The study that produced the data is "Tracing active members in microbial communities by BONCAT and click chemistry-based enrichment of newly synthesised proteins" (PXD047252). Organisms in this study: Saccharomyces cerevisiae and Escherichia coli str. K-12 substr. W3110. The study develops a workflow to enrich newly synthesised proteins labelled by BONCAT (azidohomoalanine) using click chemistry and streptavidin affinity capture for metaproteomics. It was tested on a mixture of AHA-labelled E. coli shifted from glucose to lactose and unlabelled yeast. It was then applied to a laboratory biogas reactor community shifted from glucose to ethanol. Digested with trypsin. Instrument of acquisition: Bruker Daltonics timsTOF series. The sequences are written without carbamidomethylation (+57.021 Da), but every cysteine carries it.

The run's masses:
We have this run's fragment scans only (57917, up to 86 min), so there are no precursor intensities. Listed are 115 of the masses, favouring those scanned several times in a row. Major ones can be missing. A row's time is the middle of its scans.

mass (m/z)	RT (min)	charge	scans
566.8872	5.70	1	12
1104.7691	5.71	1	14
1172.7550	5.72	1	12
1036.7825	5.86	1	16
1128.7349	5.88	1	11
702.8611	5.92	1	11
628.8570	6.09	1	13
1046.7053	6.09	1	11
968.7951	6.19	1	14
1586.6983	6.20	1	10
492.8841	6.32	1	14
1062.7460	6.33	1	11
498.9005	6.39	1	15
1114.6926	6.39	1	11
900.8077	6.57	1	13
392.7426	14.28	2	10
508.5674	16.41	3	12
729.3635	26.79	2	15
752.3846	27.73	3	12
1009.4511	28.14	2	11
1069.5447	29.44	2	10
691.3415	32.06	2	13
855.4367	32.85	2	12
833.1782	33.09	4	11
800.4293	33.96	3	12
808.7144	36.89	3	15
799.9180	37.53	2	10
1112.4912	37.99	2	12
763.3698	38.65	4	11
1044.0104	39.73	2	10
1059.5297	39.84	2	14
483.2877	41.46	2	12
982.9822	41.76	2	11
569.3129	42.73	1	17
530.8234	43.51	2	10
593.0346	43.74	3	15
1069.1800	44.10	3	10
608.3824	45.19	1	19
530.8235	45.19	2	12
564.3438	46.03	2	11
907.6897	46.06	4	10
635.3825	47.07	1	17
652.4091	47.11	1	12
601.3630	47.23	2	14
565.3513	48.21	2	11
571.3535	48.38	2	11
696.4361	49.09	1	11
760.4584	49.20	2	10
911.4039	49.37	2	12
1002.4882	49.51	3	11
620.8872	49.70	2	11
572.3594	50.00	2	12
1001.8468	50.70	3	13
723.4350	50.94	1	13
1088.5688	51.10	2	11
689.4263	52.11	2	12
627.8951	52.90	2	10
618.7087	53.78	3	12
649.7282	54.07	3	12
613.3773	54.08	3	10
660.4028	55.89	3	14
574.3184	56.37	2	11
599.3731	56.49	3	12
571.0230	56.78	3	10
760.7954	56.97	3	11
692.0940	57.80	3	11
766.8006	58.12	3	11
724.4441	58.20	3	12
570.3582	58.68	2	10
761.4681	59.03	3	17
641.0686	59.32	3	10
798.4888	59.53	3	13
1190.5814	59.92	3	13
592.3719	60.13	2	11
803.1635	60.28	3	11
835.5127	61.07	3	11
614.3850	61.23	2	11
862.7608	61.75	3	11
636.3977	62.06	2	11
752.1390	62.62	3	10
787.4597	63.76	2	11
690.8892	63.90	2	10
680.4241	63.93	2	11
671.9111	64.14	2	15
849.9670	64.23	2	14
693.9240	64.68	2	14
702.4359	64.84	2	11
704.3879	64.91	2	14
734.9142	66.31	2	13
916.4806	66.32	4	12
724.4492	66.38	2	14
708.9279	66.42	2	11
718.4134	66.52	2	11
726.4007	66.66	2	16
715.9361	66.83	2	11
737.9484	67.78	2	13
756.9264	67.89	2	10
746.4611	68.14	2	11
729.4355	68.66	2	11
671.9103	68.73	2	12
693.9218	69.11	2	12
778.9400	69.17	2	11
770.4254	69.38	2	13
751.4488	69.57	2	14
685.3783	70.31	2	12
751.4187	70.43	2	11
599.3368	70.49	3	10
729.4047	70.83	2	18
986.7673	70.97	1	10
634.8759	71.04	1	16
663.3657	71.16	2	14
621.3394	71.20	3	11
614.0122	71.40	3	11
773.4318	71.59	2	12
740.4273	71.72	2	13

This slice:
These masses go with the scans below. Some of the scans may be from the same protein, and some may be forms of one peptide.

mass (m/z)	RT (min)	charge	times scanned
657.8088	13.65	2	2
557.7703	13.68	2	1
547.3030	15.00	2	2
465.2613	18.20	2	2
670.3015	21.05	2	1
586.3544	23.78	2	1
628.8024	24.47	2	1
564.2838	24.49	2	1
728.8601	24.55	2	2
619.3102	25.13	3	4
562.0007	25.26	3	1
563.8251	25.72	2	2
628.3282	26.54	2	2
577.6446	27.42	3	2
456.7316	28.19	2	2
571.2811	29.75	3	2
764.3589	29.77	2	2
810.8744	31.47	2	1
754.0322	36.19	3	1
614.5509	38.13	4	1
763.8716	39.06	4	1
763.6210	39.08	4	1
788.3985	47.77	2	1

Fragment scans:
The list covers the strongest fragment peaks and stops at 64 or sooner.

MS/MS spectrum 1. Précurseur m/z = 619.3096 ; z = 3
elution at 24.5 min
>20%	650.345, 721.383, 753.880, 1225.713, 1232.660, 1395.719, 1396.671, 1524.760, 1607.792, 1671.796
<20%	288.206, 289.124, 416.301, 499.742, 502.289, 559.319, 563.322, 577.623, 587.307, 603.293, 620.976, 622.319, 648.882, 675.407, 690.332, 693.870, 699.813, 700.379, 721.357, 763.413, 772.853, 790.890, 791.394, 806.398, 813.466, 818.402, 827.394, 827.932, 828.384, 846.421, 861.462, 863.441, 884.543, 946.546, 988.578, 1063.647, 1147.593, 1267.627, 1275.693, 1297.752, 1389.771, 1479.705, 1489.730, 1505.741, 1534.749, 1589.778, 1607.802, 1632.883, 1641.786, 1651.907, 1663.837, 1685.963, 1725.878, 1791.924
First choice: ALM(ox)EYDESLRSELRK - confident
Source protein: Small ribosomal subunit protein uS9 (rpsI, P0A7X5)
Fragment annotation:
- 416.301: y3 +LRK
- 988.578: y8
- 559.319: y9++ +E
- 1232.660: y10 +D
- 1395.719: y11 +Y
- 1524.760: y12 +E
- 1671.796: y13 +M(ox)
- 753.880: y12-H2O++
- 1607.802: y13-CH4SO
- 827.394: y13-H2O++

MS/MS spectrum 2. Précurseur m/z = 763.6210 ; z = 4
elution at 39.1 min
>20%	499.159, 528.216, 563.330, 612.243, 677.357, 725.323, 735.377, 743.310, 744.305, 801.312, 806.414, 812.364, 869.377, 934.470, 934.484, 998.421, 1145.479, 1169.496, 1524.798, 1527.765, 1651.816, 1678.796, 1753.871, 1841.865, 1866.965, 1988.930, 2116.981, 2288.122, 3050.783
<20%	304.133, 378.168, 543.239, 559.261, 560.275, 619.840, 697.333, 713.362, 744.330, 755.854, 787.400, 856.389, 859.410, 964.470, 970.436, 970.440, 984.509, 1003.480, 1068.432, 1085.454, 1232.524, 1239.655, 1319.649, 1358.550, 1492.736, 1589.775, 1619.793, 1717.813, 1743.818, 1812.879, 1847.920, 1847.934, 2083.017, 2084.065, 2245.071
First choice: FAHSNGQLNDTLTEVADGTLRDLGHDVR - possible
Source protein: NADPH:quinone oxidoreductase MdaB (mdaB, P0AEY7), if the peptide is right
Fragment annotation:
- 619.840: y11++
- 677.357: y12++ +D
- 1753.871: y16
- 1866.965: y17 +L
- 984.509: y18++ +T
- 2083.017: y19 +D
- 755.854: b14-H2O++

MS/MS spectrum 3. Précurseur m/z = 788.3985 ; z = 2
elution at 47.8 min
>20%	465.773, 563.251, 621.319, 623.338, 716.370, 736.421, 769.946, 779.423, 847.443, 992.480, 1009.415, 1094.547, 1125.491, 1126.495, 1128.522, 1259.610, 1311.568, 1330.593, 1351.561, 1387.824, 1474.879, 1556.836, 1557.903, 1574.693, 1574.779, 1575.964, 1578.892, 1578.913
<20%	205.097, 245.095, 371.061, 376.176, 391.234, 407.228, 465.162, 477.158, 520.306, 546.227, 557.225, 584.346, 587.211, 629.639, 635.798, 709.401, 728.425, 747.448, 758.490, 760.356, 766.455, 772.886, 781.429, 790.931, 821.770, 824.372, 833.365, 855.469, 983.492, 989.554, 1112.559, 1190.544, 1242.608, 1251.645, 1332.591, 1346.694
First choice: SGVINLGPADSTFLAN - unlikely
Source protein: N-methyl-L-tryptophan oxidase (solA, P40874), if the peptide is right
Fragment annotation:
- 992.480: y10
- 584.346: b6
- 1112.559: b12
- 1259.610: b13 +F
- 1094.547: b12-H2O
- 1242.608: b13-NH3

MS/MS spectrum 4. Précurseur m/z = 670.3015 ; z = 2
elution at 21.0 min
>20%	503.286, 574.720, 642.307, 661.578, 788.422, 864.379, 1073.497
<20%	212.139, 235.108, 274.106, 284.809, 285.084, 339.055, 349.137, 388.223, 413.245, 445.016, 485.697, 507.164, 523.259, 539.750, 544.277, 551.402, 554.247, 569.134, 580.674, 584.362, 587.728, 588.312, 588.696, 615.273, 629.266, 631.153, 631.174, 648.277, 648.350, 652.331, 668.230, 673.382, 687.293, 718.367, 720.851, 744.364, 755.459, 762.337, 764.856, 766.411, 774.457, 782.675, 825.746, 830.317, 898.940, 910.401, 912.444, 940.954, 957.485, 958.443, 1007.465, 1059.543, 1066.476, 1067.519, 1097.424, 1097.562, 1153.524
First choice: ADSDYDVKAEVQ - possible
Source protein: NADPH:quinone oxidoreductase MdaB (mdaB, P0AEY7), if the peptide is right
Fragment annotation:
- 673.382: y6
- 788.422: y7 +D
- 1153.524: y10 +SDY
- 274.106: b3 +ADS

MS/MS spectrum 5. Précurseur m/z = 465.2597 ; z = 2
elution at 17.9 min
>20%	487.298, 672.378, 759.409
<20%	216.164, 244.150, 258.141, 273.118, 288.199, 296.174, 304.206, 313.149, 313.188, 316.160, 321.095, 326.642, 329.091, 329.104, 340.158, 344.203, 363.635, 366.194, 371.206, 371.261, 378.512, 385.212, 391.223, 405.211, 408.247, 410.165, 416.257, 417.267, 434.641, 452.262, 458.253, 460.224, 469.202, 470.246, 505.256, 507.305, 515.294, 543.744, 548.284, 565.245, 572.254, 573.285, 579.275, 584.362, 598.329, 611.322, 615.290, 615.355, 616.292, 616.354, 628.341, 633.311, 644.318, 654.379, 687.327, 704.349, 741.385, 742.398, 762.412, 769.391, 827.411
First choice: GISGQAGAIR - confident
Source protein: Small ribosomal subunit protein uS9 (rpsI, P0A7X5)
Fragment annotation:
- 288.199: y2 +IR
- 416.257: y4 +GA
- 487.298: y5 +A
- 244.150: y5++
- 615.355: y6 +Q
- 672.378: y7 +G
- 759.409: y8 +S
- 258.141: b3 +GIS
- 598.329: y6-NH3
- 741.385: y8-H2O
- 742.398: y8-NH3
- 371.206: y8-H2O++
- 273.118: SGQ internal

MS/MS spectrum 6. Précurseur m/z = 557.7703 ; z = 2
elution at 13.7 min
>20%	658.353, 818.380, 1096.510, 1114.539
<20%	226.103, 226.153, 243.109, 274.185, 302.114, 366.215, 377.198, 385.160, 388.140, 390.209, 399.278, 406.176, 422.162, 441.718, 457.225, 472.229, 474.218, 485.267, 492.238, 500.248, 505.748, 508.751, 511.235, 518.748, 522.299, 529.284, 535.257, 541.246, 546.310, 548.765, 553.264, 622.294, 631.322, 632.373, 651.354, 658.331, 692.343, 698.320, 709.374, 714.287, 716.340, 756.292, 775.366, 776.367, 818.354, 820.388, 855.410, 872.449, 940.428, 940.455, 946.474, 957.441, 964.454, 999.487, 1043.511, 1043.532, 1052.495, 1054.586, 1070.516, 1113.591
First choice: NQYYGTGRR - confident
Source protein: Small ribosomal subunit protein uS9 (rpsI, P0A7X5)
Fragment annotation:
- 546.310: y5
- 709.374: y6 +Y
- 243.109: b2 +NQ
- 406.176: b3 +Y
- 940.428: b8
- 529.284: y5-NH3
- 692.343: y6-NH3
- 855.410: y7-NH3
- 492.238: y8-NH3++
- 548.765: p-H2O++
- 1114.539: p

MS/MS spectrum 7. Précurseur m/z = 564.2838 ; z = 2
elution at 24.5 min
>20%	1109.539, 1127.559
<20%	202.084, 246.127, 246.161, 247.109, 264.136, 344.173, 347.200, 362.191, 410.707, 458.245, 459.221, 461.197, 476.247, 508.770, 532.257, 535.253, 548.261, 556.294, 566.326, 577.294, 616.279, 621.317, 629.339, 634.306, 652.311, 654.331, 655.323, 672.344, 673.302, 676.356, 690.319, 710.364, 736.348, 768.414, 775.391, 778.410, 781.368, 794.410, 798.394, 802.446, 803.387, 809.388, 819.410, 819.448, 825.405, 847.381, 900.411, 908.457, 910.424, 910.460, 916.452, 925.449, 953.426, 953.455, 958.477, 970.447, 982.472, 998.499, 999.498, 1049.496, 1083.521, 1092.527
First choice: QYFGRETAR - confident
Source protein: Small ribosomal subunit protein uS9 (rpsI, P0A7X5)
Fragment annotation:
- 246.161: y2 +AR
- 347.200: y3 +T
- 476.247: y4 +E
- 999.498: y8
- 652.311: b5
- 781.368: b6 +E
- 953.455: b8 +TA
- 459.221: y4-NH3
- 672.344: y6-NH3
- 819.410: y7-NH3
- 982.472: y8-NH3
- 634.306: b5-H2O
- 264.136: a2
- 925.449: a8
- 1127.559: p

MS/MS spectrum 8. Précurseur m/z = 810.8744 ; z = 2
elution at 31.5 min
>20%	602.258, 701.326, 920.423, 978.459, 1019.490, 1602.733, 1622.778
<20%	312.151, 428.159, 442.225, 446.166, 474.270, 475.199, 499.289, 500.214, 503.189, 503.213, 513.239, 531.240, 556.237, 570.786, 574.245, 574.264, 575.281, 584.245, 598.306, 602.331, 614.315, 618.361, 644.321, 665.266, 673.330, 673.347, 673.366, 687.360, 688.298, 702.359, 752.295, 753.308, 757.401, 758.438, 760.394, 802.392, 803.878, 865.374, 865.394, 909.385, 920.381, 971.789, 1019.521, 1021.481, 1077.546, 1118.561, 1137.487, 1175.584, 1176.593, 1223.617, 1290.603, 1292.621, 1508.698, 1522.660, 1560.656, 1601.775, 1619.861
First choice: CGLDGVVCSAQEAVR - confident
Source protein: Orotidine 5'-phosphate decarboxylase (pyrF, P58640)
Fragment annotation:
- 474.270: y4
- 602.331: y5 +Q
- 673.366: y6 +A
- 760.394: y7 +S
- 920.423: y8 +C
- 1019.490: y9 +V
- 1118.561: y10 +V
- 1175.584: y11 +G
- 1290.603: y12 +D
- 702.359: y13++ +L
- 446.166: b4
- 503.189: b5 +G
- 602.258: b6 +V
- 701.326: b7 +V
- 428.159: b4-H2O
- 584.245: b6-H2O
- 475.199: a5
- 574.264: a6
- 673.330: a7
- 1176.593: y11 iso1

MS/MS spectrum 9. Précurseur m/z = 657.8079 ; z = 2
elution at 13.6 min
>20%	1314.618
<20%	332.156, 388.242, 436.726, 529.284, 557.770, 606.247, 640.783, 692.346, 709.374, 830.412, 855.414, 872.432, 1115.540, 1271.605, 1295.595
First choice: AENQYYGTGRR - probable
Source protein: Small ribosomal subunit protein uS9 (rpsI, P0A7X5)
Fragment annotation:
- 388.242: y3 +GRR
- 709.374: y6 +YGT
- 872.432: y7 +Y
- 436.726: y7++
- 557.770: y9++ +NQ
- 606.247: b5
- 529.284: y5-NH3
- 692.346: y6-NH3
- 855.414: y7-NH3
- 1314.618: p

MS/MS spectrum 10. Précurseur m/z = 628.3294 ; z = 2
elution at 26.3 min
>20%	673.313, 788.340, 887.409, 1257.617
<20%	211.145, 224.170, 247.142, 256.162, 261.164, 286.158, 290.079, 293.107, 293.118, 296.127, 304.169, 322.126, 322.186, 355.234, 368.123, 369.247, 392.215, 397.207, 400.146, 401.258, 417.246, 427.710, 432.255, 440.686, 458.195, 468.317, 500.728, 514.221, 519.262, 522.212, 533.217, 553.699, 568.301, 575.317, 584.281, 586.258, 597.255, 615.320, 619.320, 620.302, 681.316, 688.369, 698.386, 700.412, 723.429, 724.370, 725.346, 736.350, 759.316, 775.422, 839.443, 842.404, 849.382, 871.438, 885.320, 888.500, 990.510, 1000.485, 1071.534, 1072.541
First choice: LAALVDPGGDAEK - probable
Source protein: Hydroxyacylglutathione hydrolase GloC (gloC, P75849)
Fragment annotation:
- 673.313: y7
- 788.340: y8 +D
- 887.409: y9 +V
- 1000.485: y10 +L
- 1071.534: y11 +A
- 256.162: b3 +LAA
- 369.247: b4 +L
- 468.317: b5 +V
- 619.320: p-H2O++
- 355.234: AALV internal

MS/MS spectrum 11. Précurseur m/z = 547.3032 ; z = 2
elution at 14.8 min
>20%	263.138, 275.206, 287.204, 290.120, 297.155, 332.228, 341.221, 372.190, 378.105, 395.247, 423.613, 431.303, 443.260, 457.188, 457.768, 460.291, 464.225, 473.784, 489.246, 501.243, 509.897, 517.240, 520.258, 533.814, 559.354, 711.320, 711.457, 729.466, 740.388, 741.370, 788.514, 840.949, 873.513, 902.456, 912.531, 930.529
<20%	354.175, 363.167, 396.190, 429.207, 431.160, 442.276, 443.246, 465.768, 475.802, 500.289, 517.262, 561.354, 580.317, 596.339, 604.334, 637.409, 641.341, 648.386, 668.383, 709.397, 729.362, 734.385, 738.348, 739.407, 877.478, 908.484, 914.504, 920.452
First choice: YGSGGLVQGKK - confident
Source protein: NADPH:quinone oxidoreductase MdaB (mdaB, P0AEY7)
Fragment annotation:
- 275.206: y2 +KK
- 332.228: y3 +G
- 460.291: y4 +Q
- 559.354: y5 +V
- 729.466: y7 +GL
- 873.513: y9 +SG
- 930.529: y10 +G
- 465.768: y10++
- 442.276: y4-H2O
- 443.260: y4-NH3
- 912.531: y10-H2O
- 517.240: b6-H2O

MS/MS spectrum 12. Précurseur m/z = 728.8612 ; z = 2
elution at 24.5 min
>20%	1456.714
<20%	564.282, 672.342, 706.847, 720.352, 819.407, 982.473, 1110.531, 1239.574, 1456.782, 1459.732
First choice: SLEQYFGRETAR - possible
Source protein: Small ribosomal subunit protein uS9 (rpsI, P0A7X5), if the peptide is right
Fragment annotation:
- 564.282: y9++
- 1110.531: b9
- 672.342: y6-NH3
- 819.407: y7-NH3
- 982.473: y8-NH3
- 1239.574: y10-NH3
- 720.352: p-NH3++
- 1456.714: p

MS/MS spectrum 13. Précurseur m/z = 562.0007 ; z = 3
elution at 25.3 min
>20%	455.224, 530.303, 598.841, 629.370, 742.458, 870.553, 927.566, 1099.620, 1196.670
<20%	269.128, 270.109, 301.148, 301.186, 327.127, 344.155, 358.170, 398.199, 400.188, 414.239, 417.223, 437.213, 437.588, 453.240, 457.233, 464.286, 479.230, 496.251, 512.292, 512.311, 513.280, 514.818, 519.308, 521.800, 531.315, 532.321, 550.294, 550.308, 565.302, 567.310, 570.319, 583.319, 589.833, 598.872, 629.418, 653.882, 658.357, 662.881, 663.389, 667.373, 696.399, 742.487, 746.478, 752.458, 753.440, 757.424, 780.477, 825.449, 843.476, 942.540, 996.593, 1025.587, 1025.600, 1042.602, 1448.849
First choice: VFIKPGN(deam)GKIVINQR - confident
Source protein: Small ribosomal subunit protein uS9 (rpsI, P0A7X5)
Fragment annotation:
- 417.223: y3 +NQR
- 530.303: y4 +I
- 629.370: y5 +V
- 742.458: y6 +I
- 870.553: y7 +K
- 927.566: y8 +G
- 464.286: y8++
- 1042.602: y9 +N(deam)
- 521.800: y9++
- 1099.620: y10 +G
- 550.308: y10++
- 1196.670: y11 +P
- 598.841: y11++
- 662.881: y12++ +K
- 757.424: b7
- 942.540: b9 +GK
- 400.188: y3-NH3
- 512.292: y4-H2O
- 513.280: y4-NH3
- 1025.587: y9-NH3
- 519.308: b10-H2O++
- 270.109: PGN(deam) internal
- 301.148: N(deam)GK internal
- 327.127: PGN(deam)G internal
- 358.170: GN(deam)GK internal
- 398.199: KPGN(deam) internal
- 455.224: PGN(deam)GK internal

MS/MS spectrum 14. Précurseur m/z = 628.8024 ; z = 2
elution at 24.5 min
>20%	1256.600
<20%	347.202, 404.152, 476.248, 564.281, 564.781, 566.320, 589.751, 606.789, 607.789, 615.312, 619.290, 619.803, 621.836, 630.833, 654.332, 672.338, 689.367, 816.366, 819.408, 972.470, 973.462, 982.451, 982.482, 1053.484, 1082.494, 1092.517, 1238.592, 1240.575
Against scan 7, this peptide measures about 129.04 Da heavier. The peaks in common include scan 7's y3 and y4. Shifted by that mass: scan 7's b8 to 1082.494 (b9 here).
First choice: EQYFGRETAR - confident
Source protein: Small ribosomal subunit protein uS9 (rpsI, P0A7X5)
Fragment annotation:
- 347.202: y3 +TAR
- 476.248: y4 +E
- 689.367: y6 +GR
- 564.281: y9++ +QYF
- 1082.494: b9
- 615.312: y5-NH3
- 672.338: y6-NH3
- 819.408: y7-NH3
- 982.482: y8-NH3
- 404.152: b3-NH3
- 619.803: p-H2O++
- 1256.600: p
- 564.781: y9++ iso1

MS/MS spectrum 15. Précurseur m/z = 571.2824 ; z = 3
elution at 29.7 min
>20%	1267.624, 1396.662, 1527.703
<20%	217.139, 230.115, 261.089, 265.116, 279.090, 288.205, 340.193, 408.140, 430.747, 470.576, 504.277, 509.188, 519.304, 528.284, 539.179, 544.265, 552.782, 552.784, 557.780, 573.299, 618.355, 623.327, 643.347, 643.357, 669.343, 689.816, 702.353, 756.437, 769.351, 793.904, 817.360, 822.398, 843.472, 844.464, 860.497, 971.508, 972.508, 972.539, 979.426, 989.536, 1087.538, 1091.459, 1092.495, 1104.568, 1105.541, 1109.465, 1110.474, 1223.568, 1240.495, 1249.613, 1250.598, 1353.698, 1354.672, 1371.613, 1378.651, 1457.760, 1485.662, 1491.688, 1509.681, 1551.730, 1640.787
First choice: ALMEYDESLRSELR - confident
Source protein: Small ribosomal subunit protein uS9 (rpsI, P0A7X5)
Fragment annotation:
- 288.205: y2 +LR
- 504.277: y4 +SE
- 860.497: y7 +SLR
- 430.747: y7++
- 989.536: y8 +E
- 1104.568: y9 +D
- 552.784: y9++
- 1267.624: y10 +Y
- 1396.662: y11 +E
- 1527.703: y12 +M
- 1640.787: y13 +L
- 769.351: b13++
- 643.357: y5-NH3
- 756.437: y6-NH3
- 843.472: y7-NH3
- 971.508: y8-H2O
- 972.508: y8-NH3
- 1087.538: y9-NH3
- 544.265: y9-NH3++
- 1249.613: y10-H2O
- 1250.598: y10-NH3
- 1378.651: y11-H2O
- 1509.681: y12-H2O
- 261.089: ME internal
- 408.140: EYD internal
- 539.179: MEYD internal

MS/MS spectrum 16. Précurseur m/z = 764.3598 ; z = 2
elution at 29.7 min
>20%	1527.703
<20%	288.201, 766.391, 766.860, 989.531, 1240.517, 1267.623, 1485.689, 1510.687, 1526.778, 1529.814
Against scan 15, this peptide measures about 184.12 Da lighter. Recurring here: scan 15's y2, y8 and y10.
First choice: MEYDESLRSELR - likely
Source protein: Small ribosomal subunit protein uS9 (rpsI, P0A7X5), if the peptide is right
Fragment annotation:
- 288.201: y2 +LR
- 989.531: y8
- 1267.623: y10 +YD
- 1240.517: b10
- 1527.703: p

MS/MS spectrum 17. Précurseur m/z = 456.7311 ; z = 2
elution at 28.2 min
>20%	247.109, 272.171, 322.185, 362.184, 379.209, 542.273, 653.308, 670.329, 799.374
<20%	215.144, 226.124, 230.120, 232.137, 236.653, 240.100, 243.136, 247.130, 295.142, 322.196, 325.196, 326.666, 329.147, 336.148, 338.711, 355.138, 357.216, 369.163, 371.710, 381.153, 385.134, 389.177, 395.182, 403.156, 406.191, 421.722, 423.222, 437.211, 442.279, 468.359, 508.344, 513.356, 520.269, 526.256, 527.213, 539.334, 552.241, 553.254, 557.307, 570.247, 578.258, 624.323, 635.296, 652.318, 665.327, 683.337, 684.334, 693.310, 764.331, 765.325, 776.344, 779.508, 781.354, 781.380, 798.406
First choice: LEQYFGR - confident
Source protein: Small ribosomal subunit protein uS9 (rpsI, P0A7X5)
Fragment annotation:
- 232.137: y2 +GR
- 379.209: y3 +F
- 542.273: y4 +Y
- 670.329: y5 +Q
- 799.374: y6 +E
- 243.136: b2 +LE
- 362.184: y3-NH3
- 653.308: y5-NH3
- 781.354: y6-H2O

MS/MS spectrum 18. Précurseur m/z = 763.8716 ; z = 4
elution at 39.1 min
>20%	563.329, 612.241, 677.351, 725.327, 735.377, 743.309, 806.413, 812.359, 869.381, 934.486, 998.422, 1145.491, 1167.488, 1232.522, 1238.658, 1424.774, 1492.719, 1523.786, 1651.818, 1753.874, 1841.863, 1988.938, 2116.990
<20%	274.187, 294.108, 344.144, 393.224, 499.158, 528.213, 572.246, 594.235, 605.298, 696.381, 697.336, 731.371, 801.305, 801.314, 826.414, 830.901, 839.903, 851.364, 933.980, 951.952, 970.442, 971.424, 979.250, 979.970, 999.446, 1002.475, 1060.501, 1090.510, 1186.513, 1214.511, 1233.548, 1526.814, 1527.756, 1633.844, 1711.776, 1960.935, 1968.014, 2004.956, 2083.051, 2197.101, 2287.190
First choice: FAHSN(deam)GQLNDTLTEVADGTLRDLGHDVR - likely
Source protein: NADPH:quinone oxidoreductase MdaB (mdaB, P0AEY7), if the peptide is right
Fragment annotation:
- 274.187: y2 +VR
- 696.381: y6
- 1238.658: y11
- 677.351: y12++ +D
- 1523.786: y14 +VA
- 1753.874: y16 +TE
- 933.980: y17++ +L
- 1968.014: y18 +T
- 2083.051: y19 +D
- 2197.101: y20 +N
- 743.309: b7
- 970.442: b9 +LN
- 1186.513: b11 +DT

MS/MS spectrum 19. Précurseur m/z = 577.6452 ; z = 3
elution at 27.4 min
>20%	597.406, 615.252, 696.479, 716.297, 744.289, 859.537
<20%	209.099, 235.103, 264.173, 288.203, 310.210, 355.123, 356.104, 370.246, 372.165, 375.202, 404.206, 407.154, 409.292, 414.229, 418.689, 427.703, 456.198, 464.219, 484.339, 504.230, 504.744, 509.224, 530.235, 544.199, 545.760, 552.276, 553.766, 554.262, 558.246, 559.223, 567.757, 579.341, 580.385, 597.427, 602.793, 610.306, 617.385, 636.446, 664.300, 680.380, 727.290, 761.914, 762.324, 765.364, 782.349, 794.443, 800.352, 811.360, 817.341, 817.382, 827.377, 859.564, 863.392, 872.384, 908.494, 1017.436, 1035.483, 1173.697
First choice: HAYGEGEKYVPLVLR - confident
Source protein: N-methyl-L-tryptophan oxidase (solA, P40874)
Fragment annotation:
- 288.203: y2 +LR
- 597.406: y5 +PLV
- 696.479: y6 +V
- 859.537: y7 +Y
- 1173.697: y10 +GEK
- 680.380: y12++ +GE
- 761.914: y13++ +Y
- 372.165: b3 +HAY
- 615.252: b6 +GEG
- 744.289: b7 +E
- 872.384: b8 +K
- 567.757: b10++ +YV
- 370.246: y3-NH3
- 580.385: y5-NH3
- 1017.436: b9-H2O
- 509.224: b9-H2O++
- 716.297: a7
- 310.210: VPL internal
- 407.154: YGEG internal

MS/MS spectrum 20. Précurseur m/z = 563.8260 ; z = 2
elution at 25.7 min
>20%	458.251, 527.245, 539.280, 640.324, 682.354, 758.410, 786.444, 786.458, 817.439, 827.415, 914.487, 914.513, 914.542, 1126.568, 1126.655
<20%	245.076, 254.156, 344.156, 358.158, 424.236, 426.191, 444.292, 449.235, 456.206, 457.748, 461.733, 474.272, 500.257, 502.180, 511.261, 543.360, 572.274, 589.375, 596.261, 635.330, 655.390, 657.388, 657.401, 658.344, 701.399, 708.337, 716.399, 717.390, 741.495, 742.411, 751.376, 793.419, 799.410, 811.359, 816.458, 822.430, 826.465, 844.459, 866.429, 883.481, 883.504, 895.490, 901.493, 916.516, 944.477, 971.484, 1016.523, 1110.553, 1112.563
First choice: LVQEGKEVPK - probable
Source protein: Clustered mitochondria protein 1 (CLU1, Q03690, Saccharomyces cerevisiae)
Fragment annotation:
- 657.388: y6
- 914.487: y8 +QE
- 457.748: y8++
- 883.481: b8
- 449.235: y8-NH3++

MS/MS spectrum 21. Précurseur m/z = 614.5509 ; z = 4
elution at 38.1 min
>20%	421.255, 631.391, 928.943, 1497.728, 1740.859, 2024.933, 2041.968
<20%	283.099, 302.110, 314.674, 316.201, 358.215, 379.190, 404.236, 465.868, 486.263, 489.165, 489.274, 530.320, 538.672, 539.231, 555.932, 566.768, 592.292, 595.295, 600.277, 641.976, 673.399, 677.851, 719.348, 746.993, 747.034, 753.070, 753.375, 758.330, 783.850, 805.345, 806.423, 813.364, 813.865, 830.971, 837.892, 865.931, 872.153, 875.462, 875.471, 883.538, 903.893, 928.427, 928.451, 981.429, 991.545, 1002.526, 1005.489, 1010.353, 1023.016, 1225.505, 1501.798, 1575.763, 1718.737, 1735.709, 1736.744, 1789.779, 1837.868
First choice: AQTLWDELSRHNEEDPIFVR - probable
Source protein: N-methyl-L-tryptophan oxidase (solA, P40874)
Fragment annotation:
- 421.255: y3 +FVR
- 631.391: y5 +PI
- 316.201: y5++
- 875.462: y7 +ED
- 806.423: y13++
- 1740.859: y14 +E
- 928.451: y15++ +D
- 2041.968: y16 +W
- 1837.868: y15-H2O
- 2024.933: y16-NH3
- 592.292: b10-NH3++
- 486.263: ELSR internal

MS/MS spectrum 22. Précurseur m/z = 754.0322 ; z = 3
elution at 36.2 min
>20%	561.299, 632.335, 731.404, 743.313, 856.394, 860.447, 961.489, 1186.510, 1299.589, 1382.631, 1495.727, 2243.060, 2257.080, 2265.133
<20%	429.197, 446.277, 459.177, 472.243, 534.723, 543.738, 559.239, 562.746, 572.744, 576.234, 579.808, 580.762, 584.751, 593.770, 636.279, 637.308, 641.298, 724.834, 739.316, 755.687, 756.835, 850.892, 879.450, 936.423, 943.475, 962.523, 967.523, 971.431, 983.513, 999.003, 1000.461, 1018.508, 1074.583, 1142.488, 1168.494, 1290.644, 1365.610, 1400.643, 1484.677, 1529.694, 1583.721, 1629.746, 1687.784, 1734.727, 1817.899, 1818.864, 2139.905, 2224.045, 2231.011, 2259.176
First choice: FAHSN(deam)GQLNDTLTEVADGTLR - probable
Source protein: NADPH:quinone oxidoreductase MdaB (mdaB, P0AEY7)
Fragment annotation:
- 446.277: y4
- 561.299: y5 +D
- 632.335: y6 +A
- 731.404: y7 +V
- 860.447: y8 +E
- 961.489: y9 +T
- 1074.583: y10 +L
- 1290.644: y12 +DT
- 1817.899: y17
- 743.313: b7
- 856.394: b8 +L
- 1186.510: b11 +NDT
- 593.770: b11++
- 1299.589: b12 +L
- 1400.643: b13 +T
- 1529.694: b14 +E
- 936.423: b18++
- 943.475: y9-H2O
- 472.243: y9-H2O++
- 579.808: y11-NH3++
- 637.308: y12-NH3++
- 534.723: b10-NH3++
- 1168.494: b11-H2O
- 584.751: b11-H2O++
- 641.298: b12-H2O++
- 1382.631: b13-H2O
- 756.835: b14-NH3++

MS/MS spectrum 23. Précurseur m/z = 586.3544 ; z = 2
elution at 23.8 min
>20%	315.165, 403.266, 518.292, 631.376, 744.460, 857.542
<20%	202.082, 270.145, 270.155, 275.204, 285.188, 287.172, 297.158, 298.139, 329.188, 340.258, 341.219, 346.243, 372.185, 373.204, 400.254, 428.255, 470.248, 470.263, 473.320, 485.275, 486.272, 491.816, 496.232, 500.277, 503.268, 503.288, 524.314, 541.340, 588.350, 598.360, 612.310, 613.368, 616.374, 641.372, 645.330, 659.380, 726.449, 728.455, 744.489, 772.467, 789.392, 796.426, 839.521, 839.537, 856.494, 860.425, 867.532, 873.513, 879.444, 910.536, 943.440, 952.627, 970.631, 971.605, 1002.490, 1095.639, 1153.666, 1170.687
First choice: SNILIIN(deam)GAKK - confident
Source protein: NADPH:quinone oxidoreductase MdaB (mdaB, P0AEY7)
Fragment annotation:
- 275.204: y2 +KK
- 346.243: y3 +A
- 403.266: y4 +G
- 518.292: y5 +N(deam)
- 631.376: y6 +I
- 744.460: y7 +I
- 857.542: y8 +L
- 970.631: y9 +I
- 202.082: b2 +SN
- 315.165: b3 +I
- 428.255: b4 +L
- 541.340: b5 +I
- 297.158: b3-H2O
- 298.139: b3-NH3
- 524.314: b5-NH3
- 287.172: a3
- 400.254: a4
- 340.258: ILI internal
- 341.219: NIL internal
- 372.185: N(deam)GAK internal

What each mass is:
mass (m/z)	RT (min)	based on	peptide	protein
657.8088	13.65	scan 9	AENQYYGTGRR	rpsI
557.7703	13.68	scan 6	NQYYGTGRR	rpsI
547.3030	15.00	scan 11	YGSGGLVQGKK	mdaB
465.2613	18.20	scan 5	GISGQAGAIR	rpsI
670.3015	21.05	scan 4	ADSDYDVKAEVQ (uncertain)	mdaB, if the peptide is right
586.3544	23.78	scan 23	SNILIIN(deam)GAKK	mdaB
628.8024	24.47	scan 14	EQYFGRETAR	rpsI
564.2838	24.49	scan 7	QYFGRETAR	rpsI
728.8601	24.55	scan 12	SLEQYFGRETAR (uncertain)	rpsI, if the peptide is right
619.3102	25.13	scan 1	ALM(ox)EYDESLRSELRK	rpsI
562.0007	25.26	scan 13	VFIKPGN(deam)GKIVINQR	rpsI
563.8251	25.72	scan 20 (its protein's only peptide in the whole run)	LVQEGKEVPK	CLU1 (rests on one peptide)
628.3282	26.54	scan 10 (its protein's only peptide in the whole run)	LAALVDPGGDAEK	gloC (rests on one peptide)
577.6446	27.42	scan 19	HAYGEGEKYVPLVLR	solA
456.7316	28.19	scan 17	LEQYFGR	rpsI
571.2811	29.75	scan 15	ALMEYDESLRSELR	rpsI
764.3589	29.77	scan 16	MEYDESLRSELR (uncertain)	rpsI, if the peptide is right
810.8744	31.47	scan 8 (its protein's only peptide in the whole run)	CGLDGVVCSAQEAVR	pyrF (rests on one peptide)
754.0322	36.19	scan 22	FAHSN(deam)GQLNDTLTEVADGTLR	mdaB
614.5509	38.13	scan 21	AQTLWDELSRHNEEDPIFVR	solA
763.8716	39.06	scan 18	FAHSN(deam)GQLNDTLTEVADGTLRDLGHDVR (uncertain)	mdaB, if the peptide is right
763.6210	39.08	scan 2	FAHSNGQLNDTLTEVADGTLRDLGHDVR (uncertain)	mdaB, if the peptide is right
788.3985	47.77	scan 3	SGVINLGPADSTFLAN (only a guess)	solA, if the peptide is right

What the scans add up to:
- Scans 1, 5, 6, 7, 9, 13, 14, 15 and 17: 9 peptides of Small ribosomal subunit protein uS9 (rpsI, P0A7X5). These scans cover residues 2-12, 19-33, 35-45, 71-80 and 86-100 of its 130 residues. Scans 12 and 16 may belong here too.
- Scans 11, 22 and 23: 3 peptides of NADPH:quinone oxidoreductase MdaB (mdaB, P0AEY7). These scans cover residues 2-33 and 108-118 of its 193 residues. Scans 2, 4 and 18 may belong here too.
- Scans 19 and 21: 2 peptides of N-methyl-L-tryptophan oxidase (solA, P40874). These scans cover residues 52-86 of its 372 residues. Scan 3 may belong here too.